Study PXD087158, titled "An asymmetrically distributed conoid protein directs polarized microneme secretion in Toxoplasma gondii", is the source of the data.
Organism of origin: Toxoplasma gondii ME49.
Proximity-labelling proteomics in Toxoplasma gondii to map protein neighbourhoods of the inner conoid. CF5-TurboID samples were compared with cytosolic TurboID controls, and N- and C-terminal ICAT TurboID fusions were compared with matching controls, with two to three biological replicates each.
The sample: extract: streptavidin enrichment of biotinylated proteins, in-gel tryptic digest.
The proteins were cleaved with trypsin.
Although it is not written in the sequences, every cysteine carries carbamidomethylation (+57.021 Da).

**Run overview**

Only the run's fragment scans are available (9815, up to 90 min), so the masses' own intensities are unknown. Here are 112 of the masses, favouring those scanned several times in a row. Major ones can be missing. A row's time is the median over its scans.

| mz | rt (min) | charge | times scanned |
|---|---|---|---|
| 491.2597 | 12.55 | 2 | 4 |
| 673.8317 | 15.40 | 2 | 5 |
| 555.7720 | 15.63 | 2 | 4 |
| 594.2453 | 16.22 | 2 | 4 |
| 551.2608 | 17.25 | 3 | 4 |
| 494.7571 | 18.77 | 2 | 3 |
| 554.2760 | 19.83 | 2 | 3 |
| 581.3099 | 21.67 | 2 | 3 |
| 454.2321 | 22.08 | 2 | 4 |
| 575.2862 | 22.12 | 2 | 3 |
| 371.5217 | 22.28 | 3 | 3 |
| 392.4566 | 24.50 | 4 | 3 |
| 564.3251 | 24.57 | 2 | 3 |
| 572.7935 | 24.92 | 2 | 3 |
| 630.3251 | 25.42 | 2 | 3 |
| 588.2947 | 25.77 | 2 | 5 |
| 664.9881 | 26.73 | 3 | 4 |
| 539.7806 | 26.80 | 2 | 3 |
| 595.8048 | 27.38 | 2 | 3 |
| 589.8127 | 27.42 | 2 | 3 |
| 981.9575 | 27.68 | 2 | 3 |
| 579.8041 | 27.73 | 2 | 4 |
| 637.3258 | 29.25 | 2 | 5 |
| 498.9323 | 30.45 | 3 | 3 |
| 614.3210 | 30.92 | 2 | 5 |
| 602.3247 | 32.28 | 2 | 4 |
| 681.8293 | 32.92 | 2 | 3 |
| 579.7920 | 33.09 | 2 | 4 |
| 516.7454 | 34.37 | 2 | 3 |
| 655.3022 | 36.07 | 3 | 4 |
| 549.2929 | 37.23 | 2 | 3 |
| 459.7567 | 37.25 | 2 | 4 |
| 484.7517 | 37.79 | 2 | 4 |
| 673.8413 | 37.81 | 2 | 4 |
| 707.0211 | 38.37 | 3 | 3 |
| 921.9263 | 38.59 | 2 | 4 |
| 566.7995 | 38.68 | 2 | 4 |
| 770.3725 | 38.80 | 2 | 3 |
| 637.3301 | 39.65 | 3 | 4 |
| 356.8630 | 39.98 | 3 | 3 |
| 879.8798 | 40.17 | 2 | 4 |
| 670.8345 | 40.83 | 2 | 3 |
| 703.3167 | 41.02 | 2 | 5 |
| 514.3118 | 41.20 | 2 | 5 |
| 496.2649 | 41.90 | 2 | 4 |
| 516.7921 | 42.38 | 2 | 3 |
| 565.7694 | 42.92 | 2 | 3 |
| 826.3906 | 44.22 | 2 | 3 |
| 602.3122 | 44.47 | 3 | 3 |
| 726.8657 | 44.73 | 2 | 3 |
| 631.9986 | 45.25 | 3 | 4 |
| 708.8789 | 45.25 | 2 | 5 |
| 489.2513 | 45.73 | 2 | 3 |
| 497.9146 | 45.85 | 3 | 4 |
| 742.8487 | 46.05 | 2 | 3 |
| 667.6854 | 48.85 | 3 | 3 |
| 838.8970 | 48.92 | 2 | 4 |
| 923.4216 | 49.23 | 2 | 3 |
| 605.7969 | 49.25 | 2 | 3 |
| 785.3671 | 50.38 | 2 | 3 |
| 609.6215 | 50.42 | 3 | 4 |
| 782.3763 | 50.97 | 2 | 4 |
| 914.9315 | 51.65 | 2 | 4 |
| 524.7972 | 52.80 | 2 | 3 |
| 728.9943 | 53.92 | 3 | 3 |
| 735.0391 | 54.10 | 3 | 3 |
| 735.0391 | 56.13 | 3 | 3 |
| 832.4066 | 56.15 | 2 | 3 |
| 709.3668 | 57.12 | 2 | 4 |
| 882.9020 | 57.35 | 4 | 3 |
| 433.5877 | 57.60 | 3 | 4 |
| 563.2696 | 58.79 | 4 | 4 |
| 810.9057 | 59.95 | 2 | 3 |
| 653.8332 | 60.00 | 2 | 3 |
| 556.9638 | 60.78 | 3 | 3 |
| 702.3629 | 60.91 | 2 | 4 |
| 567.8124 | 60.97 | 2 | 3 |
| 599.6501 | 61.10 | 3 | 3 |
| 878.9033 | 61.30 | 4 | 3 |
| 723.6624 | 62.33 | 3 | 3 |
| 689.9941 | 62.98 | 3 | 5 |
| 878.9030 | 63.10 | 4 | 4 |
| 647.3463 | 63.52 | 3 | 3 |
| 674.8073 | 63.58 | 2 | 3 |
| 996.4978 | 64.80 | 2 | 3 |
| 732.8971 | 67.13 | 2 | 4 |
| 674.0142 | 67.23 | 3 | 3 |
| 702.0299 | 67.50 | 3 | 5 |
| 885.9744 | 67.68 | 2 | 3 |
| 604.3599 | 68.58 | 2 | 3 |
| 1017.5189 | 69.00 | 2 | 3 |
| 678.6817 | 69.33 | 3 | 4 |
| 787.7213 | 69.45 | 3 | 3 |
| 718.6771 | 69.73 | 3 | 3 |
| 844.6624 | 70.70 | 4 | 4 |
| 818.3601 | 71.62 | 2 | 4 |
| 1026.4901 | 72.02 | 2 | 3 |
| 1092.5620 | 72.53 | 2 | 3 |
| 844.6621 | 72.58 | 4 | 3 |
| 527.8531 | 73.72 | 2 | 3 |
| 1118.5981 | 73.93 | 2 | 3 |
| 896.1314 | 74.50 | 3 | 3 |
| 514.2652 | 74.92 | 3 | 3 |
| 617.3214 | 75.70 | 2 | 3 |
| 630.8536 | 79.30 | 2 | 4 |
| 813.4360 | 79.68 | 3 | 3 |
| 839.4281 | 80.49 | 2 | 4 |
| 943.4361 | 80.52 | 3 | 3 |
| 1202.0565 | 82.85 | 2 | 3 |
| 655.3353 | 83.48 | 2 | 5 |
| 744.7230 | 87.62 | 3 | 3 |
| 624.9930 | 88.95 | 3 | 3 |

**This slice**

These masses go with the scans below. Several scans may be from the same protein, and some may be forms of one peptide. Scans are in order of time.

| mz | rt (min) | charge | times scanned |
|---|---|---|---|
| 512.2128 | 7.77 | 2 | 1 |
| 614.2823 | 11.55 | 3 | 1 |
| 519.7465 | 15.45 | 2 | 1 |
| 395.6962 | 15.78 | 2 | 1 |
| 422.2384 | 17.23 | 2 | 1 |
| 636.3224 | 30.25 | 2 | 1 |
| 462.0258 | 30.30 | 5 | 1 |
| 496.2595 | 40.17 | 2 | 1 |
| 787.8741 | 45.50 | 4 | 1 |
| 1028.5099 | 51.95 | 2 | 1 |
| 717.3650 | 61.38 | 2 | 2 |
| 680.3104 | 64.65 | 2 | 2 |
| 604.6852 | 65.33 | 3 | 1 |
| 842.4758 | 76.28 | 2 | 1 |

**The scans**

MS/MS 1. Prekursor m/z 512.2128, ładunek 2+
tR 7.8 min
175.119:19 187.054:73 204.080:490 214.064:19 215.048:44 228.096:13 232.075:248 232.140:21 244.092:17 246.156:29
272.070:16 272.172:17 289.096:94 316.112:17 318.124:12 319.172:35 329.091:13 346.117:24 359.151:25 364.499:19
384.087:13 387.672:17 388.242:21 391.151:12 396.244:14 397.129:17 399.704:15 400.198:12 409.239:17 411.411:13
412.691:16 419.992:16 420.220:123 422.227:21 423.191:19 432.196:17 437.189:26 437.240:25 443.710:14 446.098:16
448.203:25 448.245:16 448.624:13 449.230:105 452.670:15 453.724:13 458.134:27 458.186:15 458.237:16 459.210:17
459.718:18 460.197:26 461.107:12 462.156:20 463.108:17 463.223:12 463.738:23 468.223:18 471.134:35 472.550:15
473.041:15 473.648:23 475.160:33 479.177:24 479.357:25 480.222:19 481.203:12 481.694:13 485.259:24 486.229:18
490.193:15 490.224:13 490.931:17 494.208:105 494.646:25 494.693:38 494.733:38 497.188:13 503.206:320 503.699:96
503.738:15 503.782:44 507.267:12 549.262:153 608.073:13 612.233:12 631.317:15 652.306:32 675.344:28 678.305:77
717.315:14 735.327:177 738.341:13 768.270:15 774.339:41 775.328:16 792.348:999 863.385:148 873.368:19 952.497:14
Explained peaks: y1+ +R (175.119); y2+ +G (232.140); y3+ +S (319.172); y4+ +T (420.220); y5+ +E (549.262); y6+ +E (678.305); y7+ +G (735.327); y8+ +G (792.348); y9+ +A (863.385); y9++ (432.196); b2+ +CA (232.075); b3+ +G (289.096); b4+ +G (346.117); b5+ +E (475.160); y7-H2O+ (717.315); y8-H2O+ (774.339); y8-NH3+ (775.328); y8-H2O++ (387.672); y9-H2O++ (423.191); b2-H2O+ (214.064); a2+ (204.080); a4+ (318.124); p-H2O++ (503.206); p-NH3++ (503.699); GGE internal (244.092); GEE internal (316.112)
Shortlist:
1) CAGGEETSGR [0.99]
Protein: GYF domain-containing protein (TGME49_315700, A0A125YLC1)

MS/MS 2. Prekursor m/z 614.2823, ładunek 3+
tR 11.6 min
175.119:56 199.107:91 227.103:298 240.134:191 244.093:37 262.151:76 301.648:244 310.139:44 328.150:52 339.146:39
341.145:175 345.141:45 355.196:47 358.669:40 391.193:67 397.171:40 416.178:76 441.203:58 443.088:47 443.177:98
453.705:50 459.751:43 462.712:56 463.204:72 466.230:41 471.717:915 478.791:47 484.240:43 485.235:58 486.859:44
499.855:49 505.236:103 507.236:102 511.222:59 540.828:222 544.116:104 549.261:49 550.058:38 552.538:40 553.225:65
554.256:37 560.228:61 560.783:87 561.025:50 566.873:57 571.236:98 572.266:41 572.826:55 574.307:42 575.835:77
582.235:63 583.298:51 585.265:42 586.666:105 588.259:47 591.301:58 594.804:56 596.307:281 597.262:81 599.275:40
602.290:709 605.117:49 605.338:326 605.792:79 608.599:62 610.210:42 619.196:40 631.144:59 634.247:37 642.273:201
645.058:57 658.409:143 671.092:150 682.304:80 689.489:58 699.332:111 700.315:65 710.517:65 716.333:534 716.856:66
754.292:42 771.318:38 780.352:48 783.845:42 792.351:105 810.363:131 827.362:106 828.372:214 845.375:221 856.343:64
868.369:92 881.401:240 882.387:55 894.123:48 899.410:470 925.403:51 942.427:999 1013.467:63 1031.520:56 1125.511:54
Explained peaks: y1+ +R (175.119); y2+ +S (262.151); y3+ +E (391.193); y4+ +N (505.236); y5+ +P (602.290); y5++ (301.648); y6+ +N (716.333); y6++ (358.669); y7+ +E (845.375); y8+ +P (942.427); y8++ (471.717); y9+ +A (1013.467); y9++ (507.236); y14++ (792.351); b3+ +EKP (355.196); b4+ +E (484.240); b6+ +TD (700.315); b7+ +Q (828.372); b8+ +A (899.410); b10+ +PE (1125.511); y5-NH3+ (585.265); y7-H2O+ (827.362); y8-NH3+ (925.403); y8-H2O++ (462.712); y8-NH3++ (463.204); b2-H2O+ (240.134); b4-H2O+ (466.230); b6-H2O+ (682.304); b7-H2O+ (810.363); b8-H2O+ (881.401); b8-NH3+ (882.387); b8-H2O++ (441.203); b10-H2O++ (554.256); PE-CO internal (199.107); PE internal (227.103); DQ internal (244.093); PET-H2O internal (310.139); PET internal (328.150); PEN internal (341.145); TDQ internal (345.141); TDQA internal (416.178); PETD internal (443.177); PETDQ internal (571.236); PETDQA internal (642.273)
Shortlist:
1) EKPETDQAPENPNESR [0.99]
Protein: GYF domain-containing protein (TGME49_315700, A0A125YLC1)

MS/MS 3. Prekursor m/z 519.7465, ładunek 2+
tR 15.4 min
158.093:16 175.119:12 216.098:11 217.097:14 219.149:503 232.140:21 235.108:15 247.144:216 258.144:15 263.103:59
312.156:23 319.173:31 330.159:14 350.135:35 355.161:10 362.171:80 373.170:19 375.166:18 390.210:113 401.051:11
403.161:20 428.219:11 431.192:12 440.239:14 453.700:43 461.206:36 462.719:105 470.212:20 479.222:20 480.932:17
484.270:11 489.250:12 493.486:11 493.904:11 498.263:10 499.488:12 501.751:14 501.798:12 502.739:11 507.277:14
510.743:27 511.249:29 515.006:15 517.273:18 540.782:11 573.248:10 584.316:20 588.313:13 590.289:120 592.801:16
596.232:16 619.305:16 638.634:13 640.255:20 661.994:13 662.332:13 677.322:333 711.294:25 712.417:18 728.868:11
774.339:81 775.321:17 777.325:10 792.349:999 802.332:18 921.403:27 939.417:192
Explained peaks: y1+ +R (175.119); y2+ +G (232.140); y3+ +S (319.173); y4+ +A (390.210); y6+ +AE (590.289); y7+ +S (677.322); y8+ +D (792.349); y9+ +F (939.417); y9++ (470.212); b2+ +VF (247.144); b3+ +D (362.171); y1-NH3+ (158.093); y7-H2O++ (330.159); y8-H2O+ (774.339); y8-NH3+ (775.321); y9-H2O+ (921.403); y9-H2O++ (461.206); b4-H2O+ (431.192); a2+ (219.149); p-H2O++ (510.743); ASG internal (216.098); FD-CO internal (235.108); FD internal (263.103); FDS internal (350.135); p-H2O++ isotope (511.249)
Shortlist:
1) VFDSAEASGR [0.99]
Protein: GYF domain-containing protein (TGME49_315700, A0A125YLC1)

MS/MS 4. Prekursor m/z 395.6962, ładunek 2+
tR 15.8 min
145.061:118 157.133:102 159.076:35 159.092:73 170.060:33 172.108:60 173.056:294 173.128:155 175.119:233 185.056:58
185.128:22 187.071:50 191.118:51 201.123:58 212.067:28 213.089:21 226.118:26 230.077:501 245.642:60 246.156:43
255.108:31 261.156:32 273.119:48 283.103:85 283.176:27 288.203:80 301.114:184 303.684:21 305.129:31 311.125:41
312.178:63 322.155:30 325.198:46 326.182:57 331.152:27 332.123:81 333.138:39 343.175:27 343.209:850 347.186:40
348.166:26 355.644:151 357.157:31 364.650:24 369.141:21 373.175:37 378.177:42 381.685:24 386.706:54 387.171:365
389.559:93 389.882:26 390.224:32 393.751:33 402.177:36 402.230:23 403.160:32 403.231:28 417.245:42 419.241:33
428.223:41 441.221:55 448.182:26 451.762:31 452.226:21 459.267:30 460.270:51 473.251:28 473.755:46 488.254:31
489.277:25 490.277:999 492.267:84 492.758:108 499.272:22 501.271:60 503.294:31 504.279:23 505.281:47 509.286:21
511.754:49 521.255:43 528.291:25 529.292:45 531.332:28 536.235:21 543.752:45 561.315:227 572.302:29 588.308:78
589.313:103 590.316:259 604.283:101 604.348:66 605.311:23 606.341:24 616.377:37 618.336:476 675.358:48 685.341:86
Explained peaks: y1+ +R (175.119); y2+ +A (246.156); y3+ +P (343.209); y4+ +F (490.277); y4++ (245.642); y5+ +A (561.315); y6+ +G (618.336); y7+ +G (675.358); b2+ +DG (173.056); b3+ +G (230.077); b4+ +A (301.114); b5+ +F (448.182); y3-H2O+ (325.198); y3-NH3+ (326.182); y4-NH3+ (473.251); b3-H2O+ (212.067); b4-H2O+ (283.103); a2+ (145.061); a4+ (273.119)
Shortlist:
1) DGGAFPAR [0.99]
Protein: GYF domain-containing protein (TGME49_315700, A0A125YLC1)

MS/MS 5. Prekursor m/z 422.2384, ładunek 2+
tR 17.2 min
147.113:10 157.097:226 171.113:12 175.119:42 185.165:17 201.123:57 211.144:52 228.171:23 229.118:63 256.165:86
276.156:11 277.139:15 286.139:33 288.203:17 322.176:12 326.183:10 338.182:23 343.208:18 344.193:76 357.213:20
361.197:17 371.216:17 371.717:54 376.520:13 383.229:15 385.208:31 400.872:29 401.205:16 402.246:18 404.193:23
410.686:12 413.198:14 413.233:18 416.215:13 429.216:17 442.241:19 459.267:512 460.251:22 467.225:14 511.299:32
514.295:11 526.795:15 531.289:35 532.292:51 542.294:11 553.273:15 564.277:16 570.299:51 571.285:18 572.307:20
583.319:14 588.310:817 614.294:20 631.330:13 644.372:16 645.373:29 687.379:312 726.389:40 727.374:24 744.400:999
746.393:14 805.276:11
Explained peaks: y1+ +R (175.119); y2+ +L (288.203); y3+ +N (402.246); y4+ +G (459.267); y5+ +E (588.310); y6+ +V (687.379); y6++ (344.193); y7+ +G (744.400); b2+ +VG (157.097); b3+ +V (256.165); b4+ +E (385.208); y4-NH3+ (442.241); y5-H2O+ (570.299); y5-NH3+ (571.285); y7-H2O+ (726.389); y7-NH3+ (727.374); a3+ (228.171); a4+ (357.213); p-H2O++ (413.233); VE-CO internal (201.123); VE internal (229.118); GVE internal (286.139)
Shortlist:
1) VGVEGNLR [0.99]
Protein: GYF domain-containing protein (TGME49_315700, A0A125YLC1)
Probably co-isolated: TPLAVGER (2+, m/z 421.74): b4+ (383.229); y4+ (460.251); y5+ (531.289); y6+ (644.372)

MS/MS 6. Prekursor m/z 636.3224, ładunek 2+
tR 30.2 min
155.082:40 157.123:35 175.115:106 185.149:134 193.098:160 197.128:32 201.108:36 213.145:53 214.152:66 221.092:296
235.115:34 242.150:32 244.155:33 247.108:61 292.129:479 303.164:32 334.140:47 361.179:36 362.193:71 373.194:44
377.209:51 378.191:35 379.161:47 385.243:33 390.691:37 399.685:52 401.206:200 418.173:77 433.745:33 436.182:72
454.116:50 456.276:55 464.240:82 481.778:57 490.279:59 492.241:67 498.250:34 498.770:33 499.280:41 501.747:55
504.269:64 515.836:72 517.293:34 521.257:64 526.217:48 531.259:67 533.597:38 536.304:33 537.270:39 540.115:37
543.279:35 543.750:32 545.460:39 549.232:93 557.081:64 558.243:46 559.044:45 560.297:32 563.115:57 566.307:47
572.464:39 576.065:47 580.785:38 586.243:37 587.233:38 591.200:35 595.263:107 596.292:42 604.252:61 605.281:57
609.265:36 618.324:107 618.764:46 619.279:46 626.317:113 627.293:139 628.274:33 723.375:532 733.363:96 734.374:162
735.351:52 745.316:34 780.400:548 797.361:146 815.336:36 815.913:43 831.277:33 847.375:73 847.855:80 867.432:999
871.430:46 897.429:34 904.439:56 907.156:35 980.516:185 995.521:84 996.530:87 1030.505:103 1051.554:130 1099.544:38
Explained peaks: y6+ (723.375); y6++ (362.193); y7+ +G (780.400); y8+ +S (867.432); y9+ +L (980.516); y10+ +A (1051.554); b2+ +GY (221.092); b3+ +A (292.129); b5+ +LS (492.241); b9+ (871.430); b6-H2O+ (531.259); a2+ (193.098); GP internal (155.082)
Shortlist:
1) GYALSGPPQPER [0.99]
Protein: GYF domain-containing protein (TGME49_315700, A0A125YLC1)

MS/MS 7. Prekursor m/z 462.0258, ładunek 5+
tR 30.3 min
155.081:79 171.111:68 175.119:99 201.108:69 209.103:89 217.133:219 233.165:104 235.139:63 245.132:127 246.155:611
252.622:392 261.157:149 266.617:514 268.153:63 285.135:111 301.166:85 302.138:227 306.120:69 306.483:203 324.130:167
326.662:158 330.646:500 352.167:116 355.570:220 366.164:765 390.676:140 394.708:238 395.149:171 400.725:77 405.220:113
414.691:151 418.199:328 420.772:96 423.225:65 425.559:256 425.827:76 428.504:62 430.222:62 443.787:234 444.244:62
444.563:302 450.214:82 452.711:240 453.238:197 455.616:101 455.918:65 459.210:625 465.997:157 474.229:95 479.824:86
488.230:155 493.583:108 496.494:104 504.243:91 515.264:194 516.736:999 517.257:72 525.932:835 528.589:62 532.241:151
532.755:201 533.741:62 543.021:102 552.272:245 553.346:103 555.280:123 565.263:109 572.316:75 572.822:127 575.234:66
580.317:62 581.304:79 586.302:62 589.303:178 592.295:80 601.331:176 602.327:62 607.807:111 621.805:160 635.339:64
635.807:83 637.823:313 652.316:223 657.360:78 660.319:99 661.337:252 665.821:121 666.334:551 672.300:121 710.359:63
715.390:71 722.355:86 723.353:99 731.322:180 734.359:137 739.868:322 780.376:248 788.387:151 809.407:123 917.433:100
Explained peaks: y1+ +R (175.119); y2+ +A (246.155); y6+ (652.316); y6++ (326.662); y7+ +A (723.353); y8+ +G (780.376); y9+ +H (917.433); y9+++ (306.483); y10++ +F (532.755); y11++ +L (589.303); y12++ +P (637.823); y13++ +G (666.334); y13+++ (444.563); y14++ +F (739.868); y14+++ (493.583); y15++ +P (788.387); y15+++ (525.932); y18+++ +AGA (592.295); b2+ +HA (209.103); b3+ +D (324.130); b5++ +AH (266.617); b6++ +A (302.138); b7++ +G (330.646); b8+ +A (731.322); b8++ (366.164); b9++ +P (414.691); b10++ +F (488.230); b11++ +G (516.736); b12++ +P (565.263); b13++ +L (621.805); b16+++ +FHG (528.589); b17+++ +A (552.272); y9-H2O++ (450.214); b3-H2O+ (306.120); GP internal (155.081); FH internal (285.135)
Shortlist:
1) HADAHAGAPFGPLFHGAPHGDAR [0.99]
Protein: GYF domain-containing protein (TGME49_315700, A0A125YLC1)

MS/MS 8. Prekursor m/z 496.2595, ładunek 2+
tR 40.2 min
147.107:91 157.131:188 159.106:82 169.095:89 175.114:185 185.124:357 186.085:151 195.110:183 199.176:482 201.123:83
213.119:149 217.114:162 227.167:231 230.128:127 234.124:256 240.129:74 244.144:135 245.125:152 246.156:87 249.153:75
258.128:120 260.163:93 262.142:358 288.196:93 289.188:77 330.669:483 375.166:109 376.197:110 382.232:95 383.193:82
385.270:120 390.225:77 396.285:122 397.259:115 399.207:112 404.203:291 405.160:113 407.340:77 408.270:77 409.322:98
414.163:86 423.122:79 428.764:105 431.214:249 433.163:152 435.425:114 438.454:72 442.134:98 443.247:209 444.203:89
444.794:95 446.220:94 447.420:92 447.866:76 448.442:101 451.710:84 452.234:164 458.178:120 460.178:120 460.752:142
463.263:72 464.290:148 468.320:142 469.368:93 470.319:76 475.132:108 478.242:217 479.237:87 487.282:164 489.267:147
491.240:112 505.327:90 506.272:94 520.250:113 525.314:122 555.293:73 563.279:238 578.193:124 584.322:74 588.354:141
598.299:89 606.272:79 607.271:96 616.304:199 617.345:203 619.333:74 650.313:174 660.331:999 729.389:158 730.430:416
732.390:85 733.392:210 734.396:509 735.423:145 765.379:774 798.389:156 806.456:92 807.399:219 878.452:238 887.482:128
Explained peaks: none made
Shortlist: no confident match

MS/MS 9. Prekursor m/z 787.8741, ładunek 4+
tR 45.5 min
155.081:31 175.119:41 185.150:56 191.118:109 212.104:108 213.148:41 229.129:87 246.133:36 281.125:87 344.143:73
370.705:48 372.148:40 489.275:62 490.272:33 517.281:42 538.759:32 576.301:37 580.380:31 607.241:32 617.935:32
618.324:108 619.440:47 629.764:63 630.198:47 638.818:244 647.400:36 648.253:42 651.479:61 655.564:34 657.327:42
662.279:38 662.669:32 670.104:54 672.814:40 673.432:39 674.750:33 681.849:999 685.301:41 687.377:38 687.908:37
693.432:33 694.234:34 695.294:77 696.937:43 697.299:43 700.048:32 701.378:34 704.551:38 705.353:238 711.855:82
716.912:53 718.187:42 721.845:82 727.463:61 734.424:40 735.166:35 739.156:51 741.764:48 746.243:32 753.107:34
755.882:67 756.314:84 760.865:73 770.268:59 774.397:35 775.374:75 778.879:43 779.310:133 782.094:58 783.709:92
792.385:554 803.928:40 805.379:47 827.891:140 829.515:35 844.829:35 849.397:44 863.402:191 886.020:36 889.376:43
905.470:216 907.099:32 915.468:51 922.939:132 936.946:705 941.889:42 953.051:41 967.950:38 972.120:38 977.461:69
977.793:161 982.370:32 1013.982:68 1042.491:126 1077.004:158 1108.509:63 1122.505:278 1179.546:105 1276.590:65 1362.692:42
Explained peaks: y1+ +R (175.119); y4+ +NTV (489.275); y5+ +E (618.324); y6+ +S (705.353); y7+ +S (792.385); y8+ +L (905.470); y11+ +GGC (1179.546); y12+ +P (1276.590); y27+++ (977.461); b15++ (827.891); b16++ +A (863.402); b17++ +F (936.946); b19++ +PG (1013.982); b20++ +G (1042.491); a2+ (191.118); PGG internal (212.104); y27+++ isotope (977.793)
Shortlist:
1) AFPDSRPQGVRPCADAFPGGCLSSENTVR [0.99]
Protein: GYF domain-containing protein (TGME49_315700, A0A125YLC1)

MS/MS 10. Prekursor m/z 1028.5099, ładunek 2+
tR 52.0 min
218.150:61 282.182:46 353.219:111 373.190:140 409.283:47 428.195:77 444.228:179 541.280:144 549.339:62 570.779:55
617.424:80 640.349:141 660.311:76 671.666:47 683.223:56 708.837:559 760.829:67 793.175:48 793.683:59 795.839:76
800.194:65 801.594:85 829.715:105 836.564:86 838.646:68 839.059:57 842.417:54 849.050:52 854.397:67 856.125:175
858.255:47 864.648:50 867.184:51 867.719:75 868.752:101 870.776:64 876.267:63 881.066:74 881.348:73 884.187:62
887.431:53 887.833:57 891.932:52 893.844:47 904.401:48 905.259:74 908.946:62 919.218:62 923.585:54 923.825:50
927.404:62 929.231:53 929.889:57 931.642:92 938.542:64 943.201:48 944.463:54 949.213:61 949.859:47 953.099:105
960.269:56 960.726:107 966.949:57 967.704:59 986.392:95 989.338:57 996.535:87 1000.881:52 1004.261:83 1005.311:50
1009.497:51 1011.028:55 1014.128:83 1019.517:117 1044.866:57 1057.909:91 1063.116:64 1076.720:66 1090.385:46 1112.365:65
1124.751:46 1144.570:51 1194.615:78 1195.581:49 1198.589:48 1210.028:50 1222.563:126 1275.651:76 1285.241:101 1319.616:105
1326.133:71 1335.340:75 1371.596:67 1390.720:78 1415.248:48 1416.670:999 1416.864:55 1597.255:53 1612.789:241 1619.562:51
Explained peaks: y2+ +AK (218.150); y12+ (1222.563); y13+ +P (1319.616); y13++ (660.311); y14+ +P (1416.670); y14++ (708.837); y16+ +PV (1612.789); y17++ +A (842.417); b3+ +VLC (373.190); b4+ +A (444.228); b5+ +P (541.280); b6+ +V (640.349); CAPV internal (428.195)
Shortlist:
1) VLCAPVPPPSSSGEMSLEAK [0.90]
Protein: GYF domain-containing protein (TGME49_315700, A0A125YLC1)

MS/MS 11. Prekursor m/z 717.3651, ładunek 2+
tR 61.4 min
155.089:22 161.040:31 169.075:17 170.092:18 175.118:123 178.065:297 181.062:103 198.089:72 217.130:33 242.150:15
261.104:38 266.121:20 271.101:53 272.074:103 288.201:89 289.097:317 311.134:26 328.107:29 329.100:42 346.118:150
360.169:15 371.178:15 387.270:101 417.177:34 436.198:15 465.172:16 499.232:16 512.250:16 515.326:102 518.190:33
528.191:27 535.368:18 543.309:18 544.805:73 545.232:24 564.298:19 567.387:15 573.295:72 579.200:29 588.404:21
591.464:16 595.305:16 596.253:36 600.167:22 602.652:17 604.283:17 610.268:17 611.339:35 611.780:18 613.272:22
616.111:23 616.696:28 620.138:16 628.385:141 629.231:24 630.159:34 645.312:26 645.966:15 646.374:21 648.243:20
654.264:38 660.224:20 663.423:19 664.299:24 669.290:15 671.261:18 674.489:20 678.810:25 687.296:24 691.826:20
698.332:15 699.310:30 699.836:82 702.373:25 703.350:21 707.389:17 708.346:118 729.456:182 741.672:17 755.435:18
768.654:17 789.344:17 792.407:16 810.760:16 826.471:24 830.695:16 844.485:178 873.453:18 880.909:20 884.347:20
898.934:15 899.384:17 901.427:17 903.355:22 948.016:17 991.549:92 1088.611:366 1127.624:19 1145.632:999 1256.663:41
Explained peaks: y1+ +R (175.118); y2+ +L (288.201); y3+ +V (387.270); y4+ +Q (515.326); y6+ +TL (729.456); y7+ +D (844.485); y8+ +F (991.549); y9+ +P (1088.611); y9++ (544.805); y10+ +G (1145.632); b2+ +CQ (289.097); b3+ +G (346.118); y7-H2O+ (826.471); y10-H2O+ (1127.624); y11-NH3+ (1256.663); b2-NH3+ (272.074); b3-H2O+ (328.107); a2+ (261.104); p-H2O++ (708.346); LQ internal (242.150); GPFD internal (417.177)
Shortlist:
1) CQGPFDTLQVLR [0.99]
Protein: GYF domain-containing protein (TGME49_315700, A0A125YLC1)

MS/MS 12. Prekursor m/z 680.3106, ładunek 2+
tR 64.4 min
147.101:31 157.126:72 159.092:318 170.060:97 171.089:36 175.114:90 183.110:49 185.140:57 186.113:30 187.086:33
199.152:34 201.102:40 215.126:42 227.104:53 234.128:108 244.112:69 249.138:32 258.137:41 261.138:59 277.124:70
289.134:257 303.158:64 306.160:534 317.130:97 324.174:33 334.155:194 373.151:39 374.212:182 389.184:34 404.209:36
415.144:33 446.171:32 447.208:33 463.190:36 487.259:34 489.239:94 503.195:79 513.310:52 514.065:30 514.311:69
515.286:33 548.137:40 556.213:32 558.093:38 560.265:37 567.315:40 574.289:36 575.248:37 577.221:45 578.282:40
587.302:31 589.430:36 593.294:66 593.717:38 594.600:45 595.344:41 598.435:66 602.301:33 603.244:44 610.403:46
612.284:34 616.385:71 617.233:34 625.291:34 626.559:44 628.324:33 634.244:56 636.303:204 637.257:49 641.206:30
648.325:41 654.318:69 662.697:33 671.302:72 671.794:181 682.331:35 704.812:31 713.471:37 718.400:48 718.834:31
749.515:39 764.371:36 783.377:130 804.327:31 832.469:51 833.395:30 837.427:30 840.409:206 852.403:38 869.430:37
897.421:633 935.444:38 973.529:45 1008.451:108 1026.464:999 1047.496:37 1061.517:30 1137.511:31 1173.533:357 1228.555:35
Explained peaks: y3+ +AQR (374.212); y4+ +D (489.239); y5+ +F (636.303); y6+ +F (783.377); y7+ +G (840.409); y8+ +G (897.421); y9+ +E (1026.464); y10+ +F (1173.533); b2+ +WF (334.155); b3+ +E (463.190); y9-H2O+ (1008.451); a2+ (306.160); p-H2O++ (671.302); p-NH3++ (671.794); W immonium (159.092)
Shortlist:
1) WFEGGFFDAQR [0.99]
Protein: GYF domain-containing protein (TGME49_315700, A0A125YLC1)

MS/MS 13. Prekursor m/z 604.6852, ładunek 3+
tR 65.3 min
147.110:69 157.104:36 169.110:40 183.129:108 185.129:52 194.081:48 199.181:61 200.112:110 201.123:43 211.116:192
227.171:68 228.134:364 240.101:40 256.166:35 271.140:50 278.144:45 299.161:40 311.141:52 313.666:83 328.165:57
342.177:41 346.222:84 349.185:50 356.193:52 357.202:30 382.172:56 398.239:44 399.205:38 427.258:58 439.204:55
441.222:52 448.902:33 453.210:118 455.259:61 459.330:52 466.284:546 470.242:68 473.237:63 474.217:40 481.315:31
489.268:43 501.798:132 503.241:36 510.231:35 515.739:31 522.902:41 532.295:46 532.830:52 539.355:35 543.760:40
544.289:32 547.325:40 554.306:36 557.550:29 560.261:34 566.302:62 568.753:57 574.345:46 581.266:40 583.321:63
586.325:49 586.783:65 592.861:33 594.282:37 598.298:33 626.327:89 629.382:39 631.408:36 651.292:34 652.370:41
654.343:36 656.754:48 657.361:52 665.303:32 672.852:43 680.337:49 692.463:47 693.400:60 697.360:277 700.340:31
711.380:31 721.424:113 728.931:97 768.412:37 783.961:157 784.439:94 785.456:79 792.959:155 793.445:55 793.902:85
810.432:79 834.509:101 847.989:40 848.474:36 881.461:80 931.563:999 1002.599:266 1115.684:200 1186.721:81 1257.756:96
Explained peaks: y1+ +K (147.110); y4+ +LAK (459.330); y6+ +FD (721.424); y7+ +L (834.509); y8+ +P (931.563); y8++ (466.284); y9+ +A (1002.599); y9++ (501.798); y10+ +L (1115.684); y11+ +A (1186.721); y12+ +A (1257.756); y12++ (629.382); y14++ +AQ (728.931); y15++ +Q (792.959); b2+ +VQ (228.134); b3+ +Q (356.193); b6+ +AQA (626.327); b7+ +A (697.360); y15-H2O++ (783.961); y15-NH3++ (784.439); y16-H2O++ (847.989); y16-NH3++ (848.474); b7-NH3+ (680.337); AL internal (185.129); AAL internal (256.166); AQA internal (271.140); AQAA internal (342.177); PLFD internal (473.237); LFDL internal (489.268); PLFDL internal (586.325); PLFDLA internal (657.361)
Shortlist:
1) VQQAQAALAPLFDLAKK [0.99]
Protein: GYF domain-containing protein (TGME49_315700, A0A125YLC1)

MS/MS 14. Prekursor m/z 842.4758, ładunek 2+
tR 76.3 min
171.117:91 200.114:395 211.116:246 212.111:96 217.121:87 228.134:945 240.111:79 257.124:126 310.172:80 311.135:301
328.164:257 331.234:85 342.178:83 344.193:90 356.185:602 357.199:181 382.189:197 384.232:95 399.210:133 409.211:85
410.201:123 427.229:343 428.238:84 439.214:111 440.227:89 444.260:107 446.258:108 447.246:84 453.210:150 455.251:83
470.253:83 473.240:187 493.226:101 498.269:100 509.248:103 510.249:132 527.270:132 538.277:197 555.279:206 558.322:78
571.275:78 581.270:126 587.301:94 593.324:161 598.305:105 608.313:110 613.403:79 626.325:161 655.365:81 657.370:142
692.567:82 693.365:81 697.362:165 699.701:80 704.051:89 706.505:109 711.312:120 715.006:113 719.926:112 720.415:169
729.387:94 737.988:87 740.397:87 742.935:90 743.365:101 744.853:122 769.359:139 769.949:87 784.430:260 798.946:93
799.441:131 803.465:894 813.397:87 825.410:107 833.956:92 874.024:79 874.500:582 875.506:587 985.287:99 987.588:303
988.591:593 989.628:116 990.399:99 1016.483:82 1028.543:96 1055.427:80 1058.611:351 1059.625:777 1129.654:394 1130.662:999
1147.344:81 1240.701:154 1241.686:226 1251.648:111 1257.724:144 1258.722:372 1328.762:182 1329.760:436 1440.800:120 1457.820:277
Relative to scan 13, the neutral mass is about 128.10 Da lighter. Shared peaks include that scan's b2+, b6+ and b7+. Shifted by that mass: scan 13's y4+ to 331.234 (y3+ here), y6+ to 593.324 (y5+ here), y8+ to 803.465 (y7+ here), y9+ to 874.500 (y8+ here), y10+ to 987.588 (y9+ here).
Explained peaks: y3+ +LAK (331.234); y4+ +D (446.258); y5+ +F (593.324); y7+ +PL (803.465); y8+ +A (874.500); y9+ +L (987.588); y10+ +A (1058.611); y11+ +A (1129.654); y12+ +Q (1257.724); y13+ +A (1328.762); b2+ +VQ (228.134); b4+ +QA (427.229); b6+ +QA (626.325); b7+ +A (697.362); y12-NH3+ (1240.701); y15-NH3++ (784.430); b4-NH3+ (410.201); b6-H2O+ (608.313); p-NH3++ (833.956); QQA internal (328.164); AQAA internal (342.178); PLFD internal (473.240); y8+ isotope (875.506)
Shortlist:
1) VQQAQAALAPLFDLAK [0.99]
Protein: GYF domain-containing protein (TGME49_315700, A0A125YLC1)

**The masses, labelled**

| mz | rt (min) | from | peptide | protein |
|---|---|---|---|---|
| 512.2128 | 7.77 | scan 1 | CAGGEETSGR | GYF domain-containing protein (A0A125YLC1) |
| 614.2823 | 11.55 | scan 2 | EKPETDQAPENPNESR | GYF domain-containing protein (A0A125YLC1) |
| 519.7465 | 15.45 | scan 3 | VFDSAEASGR | GYF domain-containing protein (A0A125YLC1) |
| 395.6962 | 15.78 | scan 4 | DGGAFPAR | GYF domain-containing protein (A0A125YLC1) |
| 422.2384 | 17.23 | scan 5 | VGVEGNLR | GYF domain-containing protein (A0A125YLC1) |
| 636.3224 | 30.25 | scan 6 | GYALSGPPQPER | GYF domain-containing protein (A0A125YLC1) |
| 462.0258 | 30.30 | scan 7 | HADAHAGAPFGPLFHGAPHGDAR | GYF domain-containing protein (A0A125YLC1) |
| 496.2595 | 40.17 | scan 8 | unlabelled | - |
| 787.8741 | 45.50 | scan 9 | AFPDSRPQGVRPCADAFPGGCLSSENTVR | GYF domain-containing protein (A0A125YLC1) |
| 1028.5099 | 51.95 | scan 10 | VLCAPVPPPSSSGEMSLEAK | GYF domain-containing protein (A0A125YLC1) |
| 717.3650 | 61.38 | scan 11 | CQGPFDTLQVLR | GYF domain-containing protein (A0A125YLC1) |
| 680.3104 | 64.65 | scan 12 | WFEGGFFDAQR | GYF domain-containing protein (A0A125YLC1) |
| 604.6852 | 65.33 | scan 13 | VQQAQAALAPLFDLAKK | GYF domain-containing protein (A0A125YLC1) |
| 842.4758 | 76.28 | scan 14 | VQQAQAALAPLFDLAK | GYF domain-containing protein (A0A125YLC1) |

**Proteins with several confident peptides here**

- Scans 1, 2, 3, 4, 5, 6, 7, 9, 10, 11, 12, 13 and 14: 13 peptides of GYF domain-containing protein (TGME49_315700, A0A125YLC1). These scans cover residues 205-212, 238-260, 264-292, 411-420, 424-435, 462-479, 653-668, 701-723 and 769-805 of its 825 residues.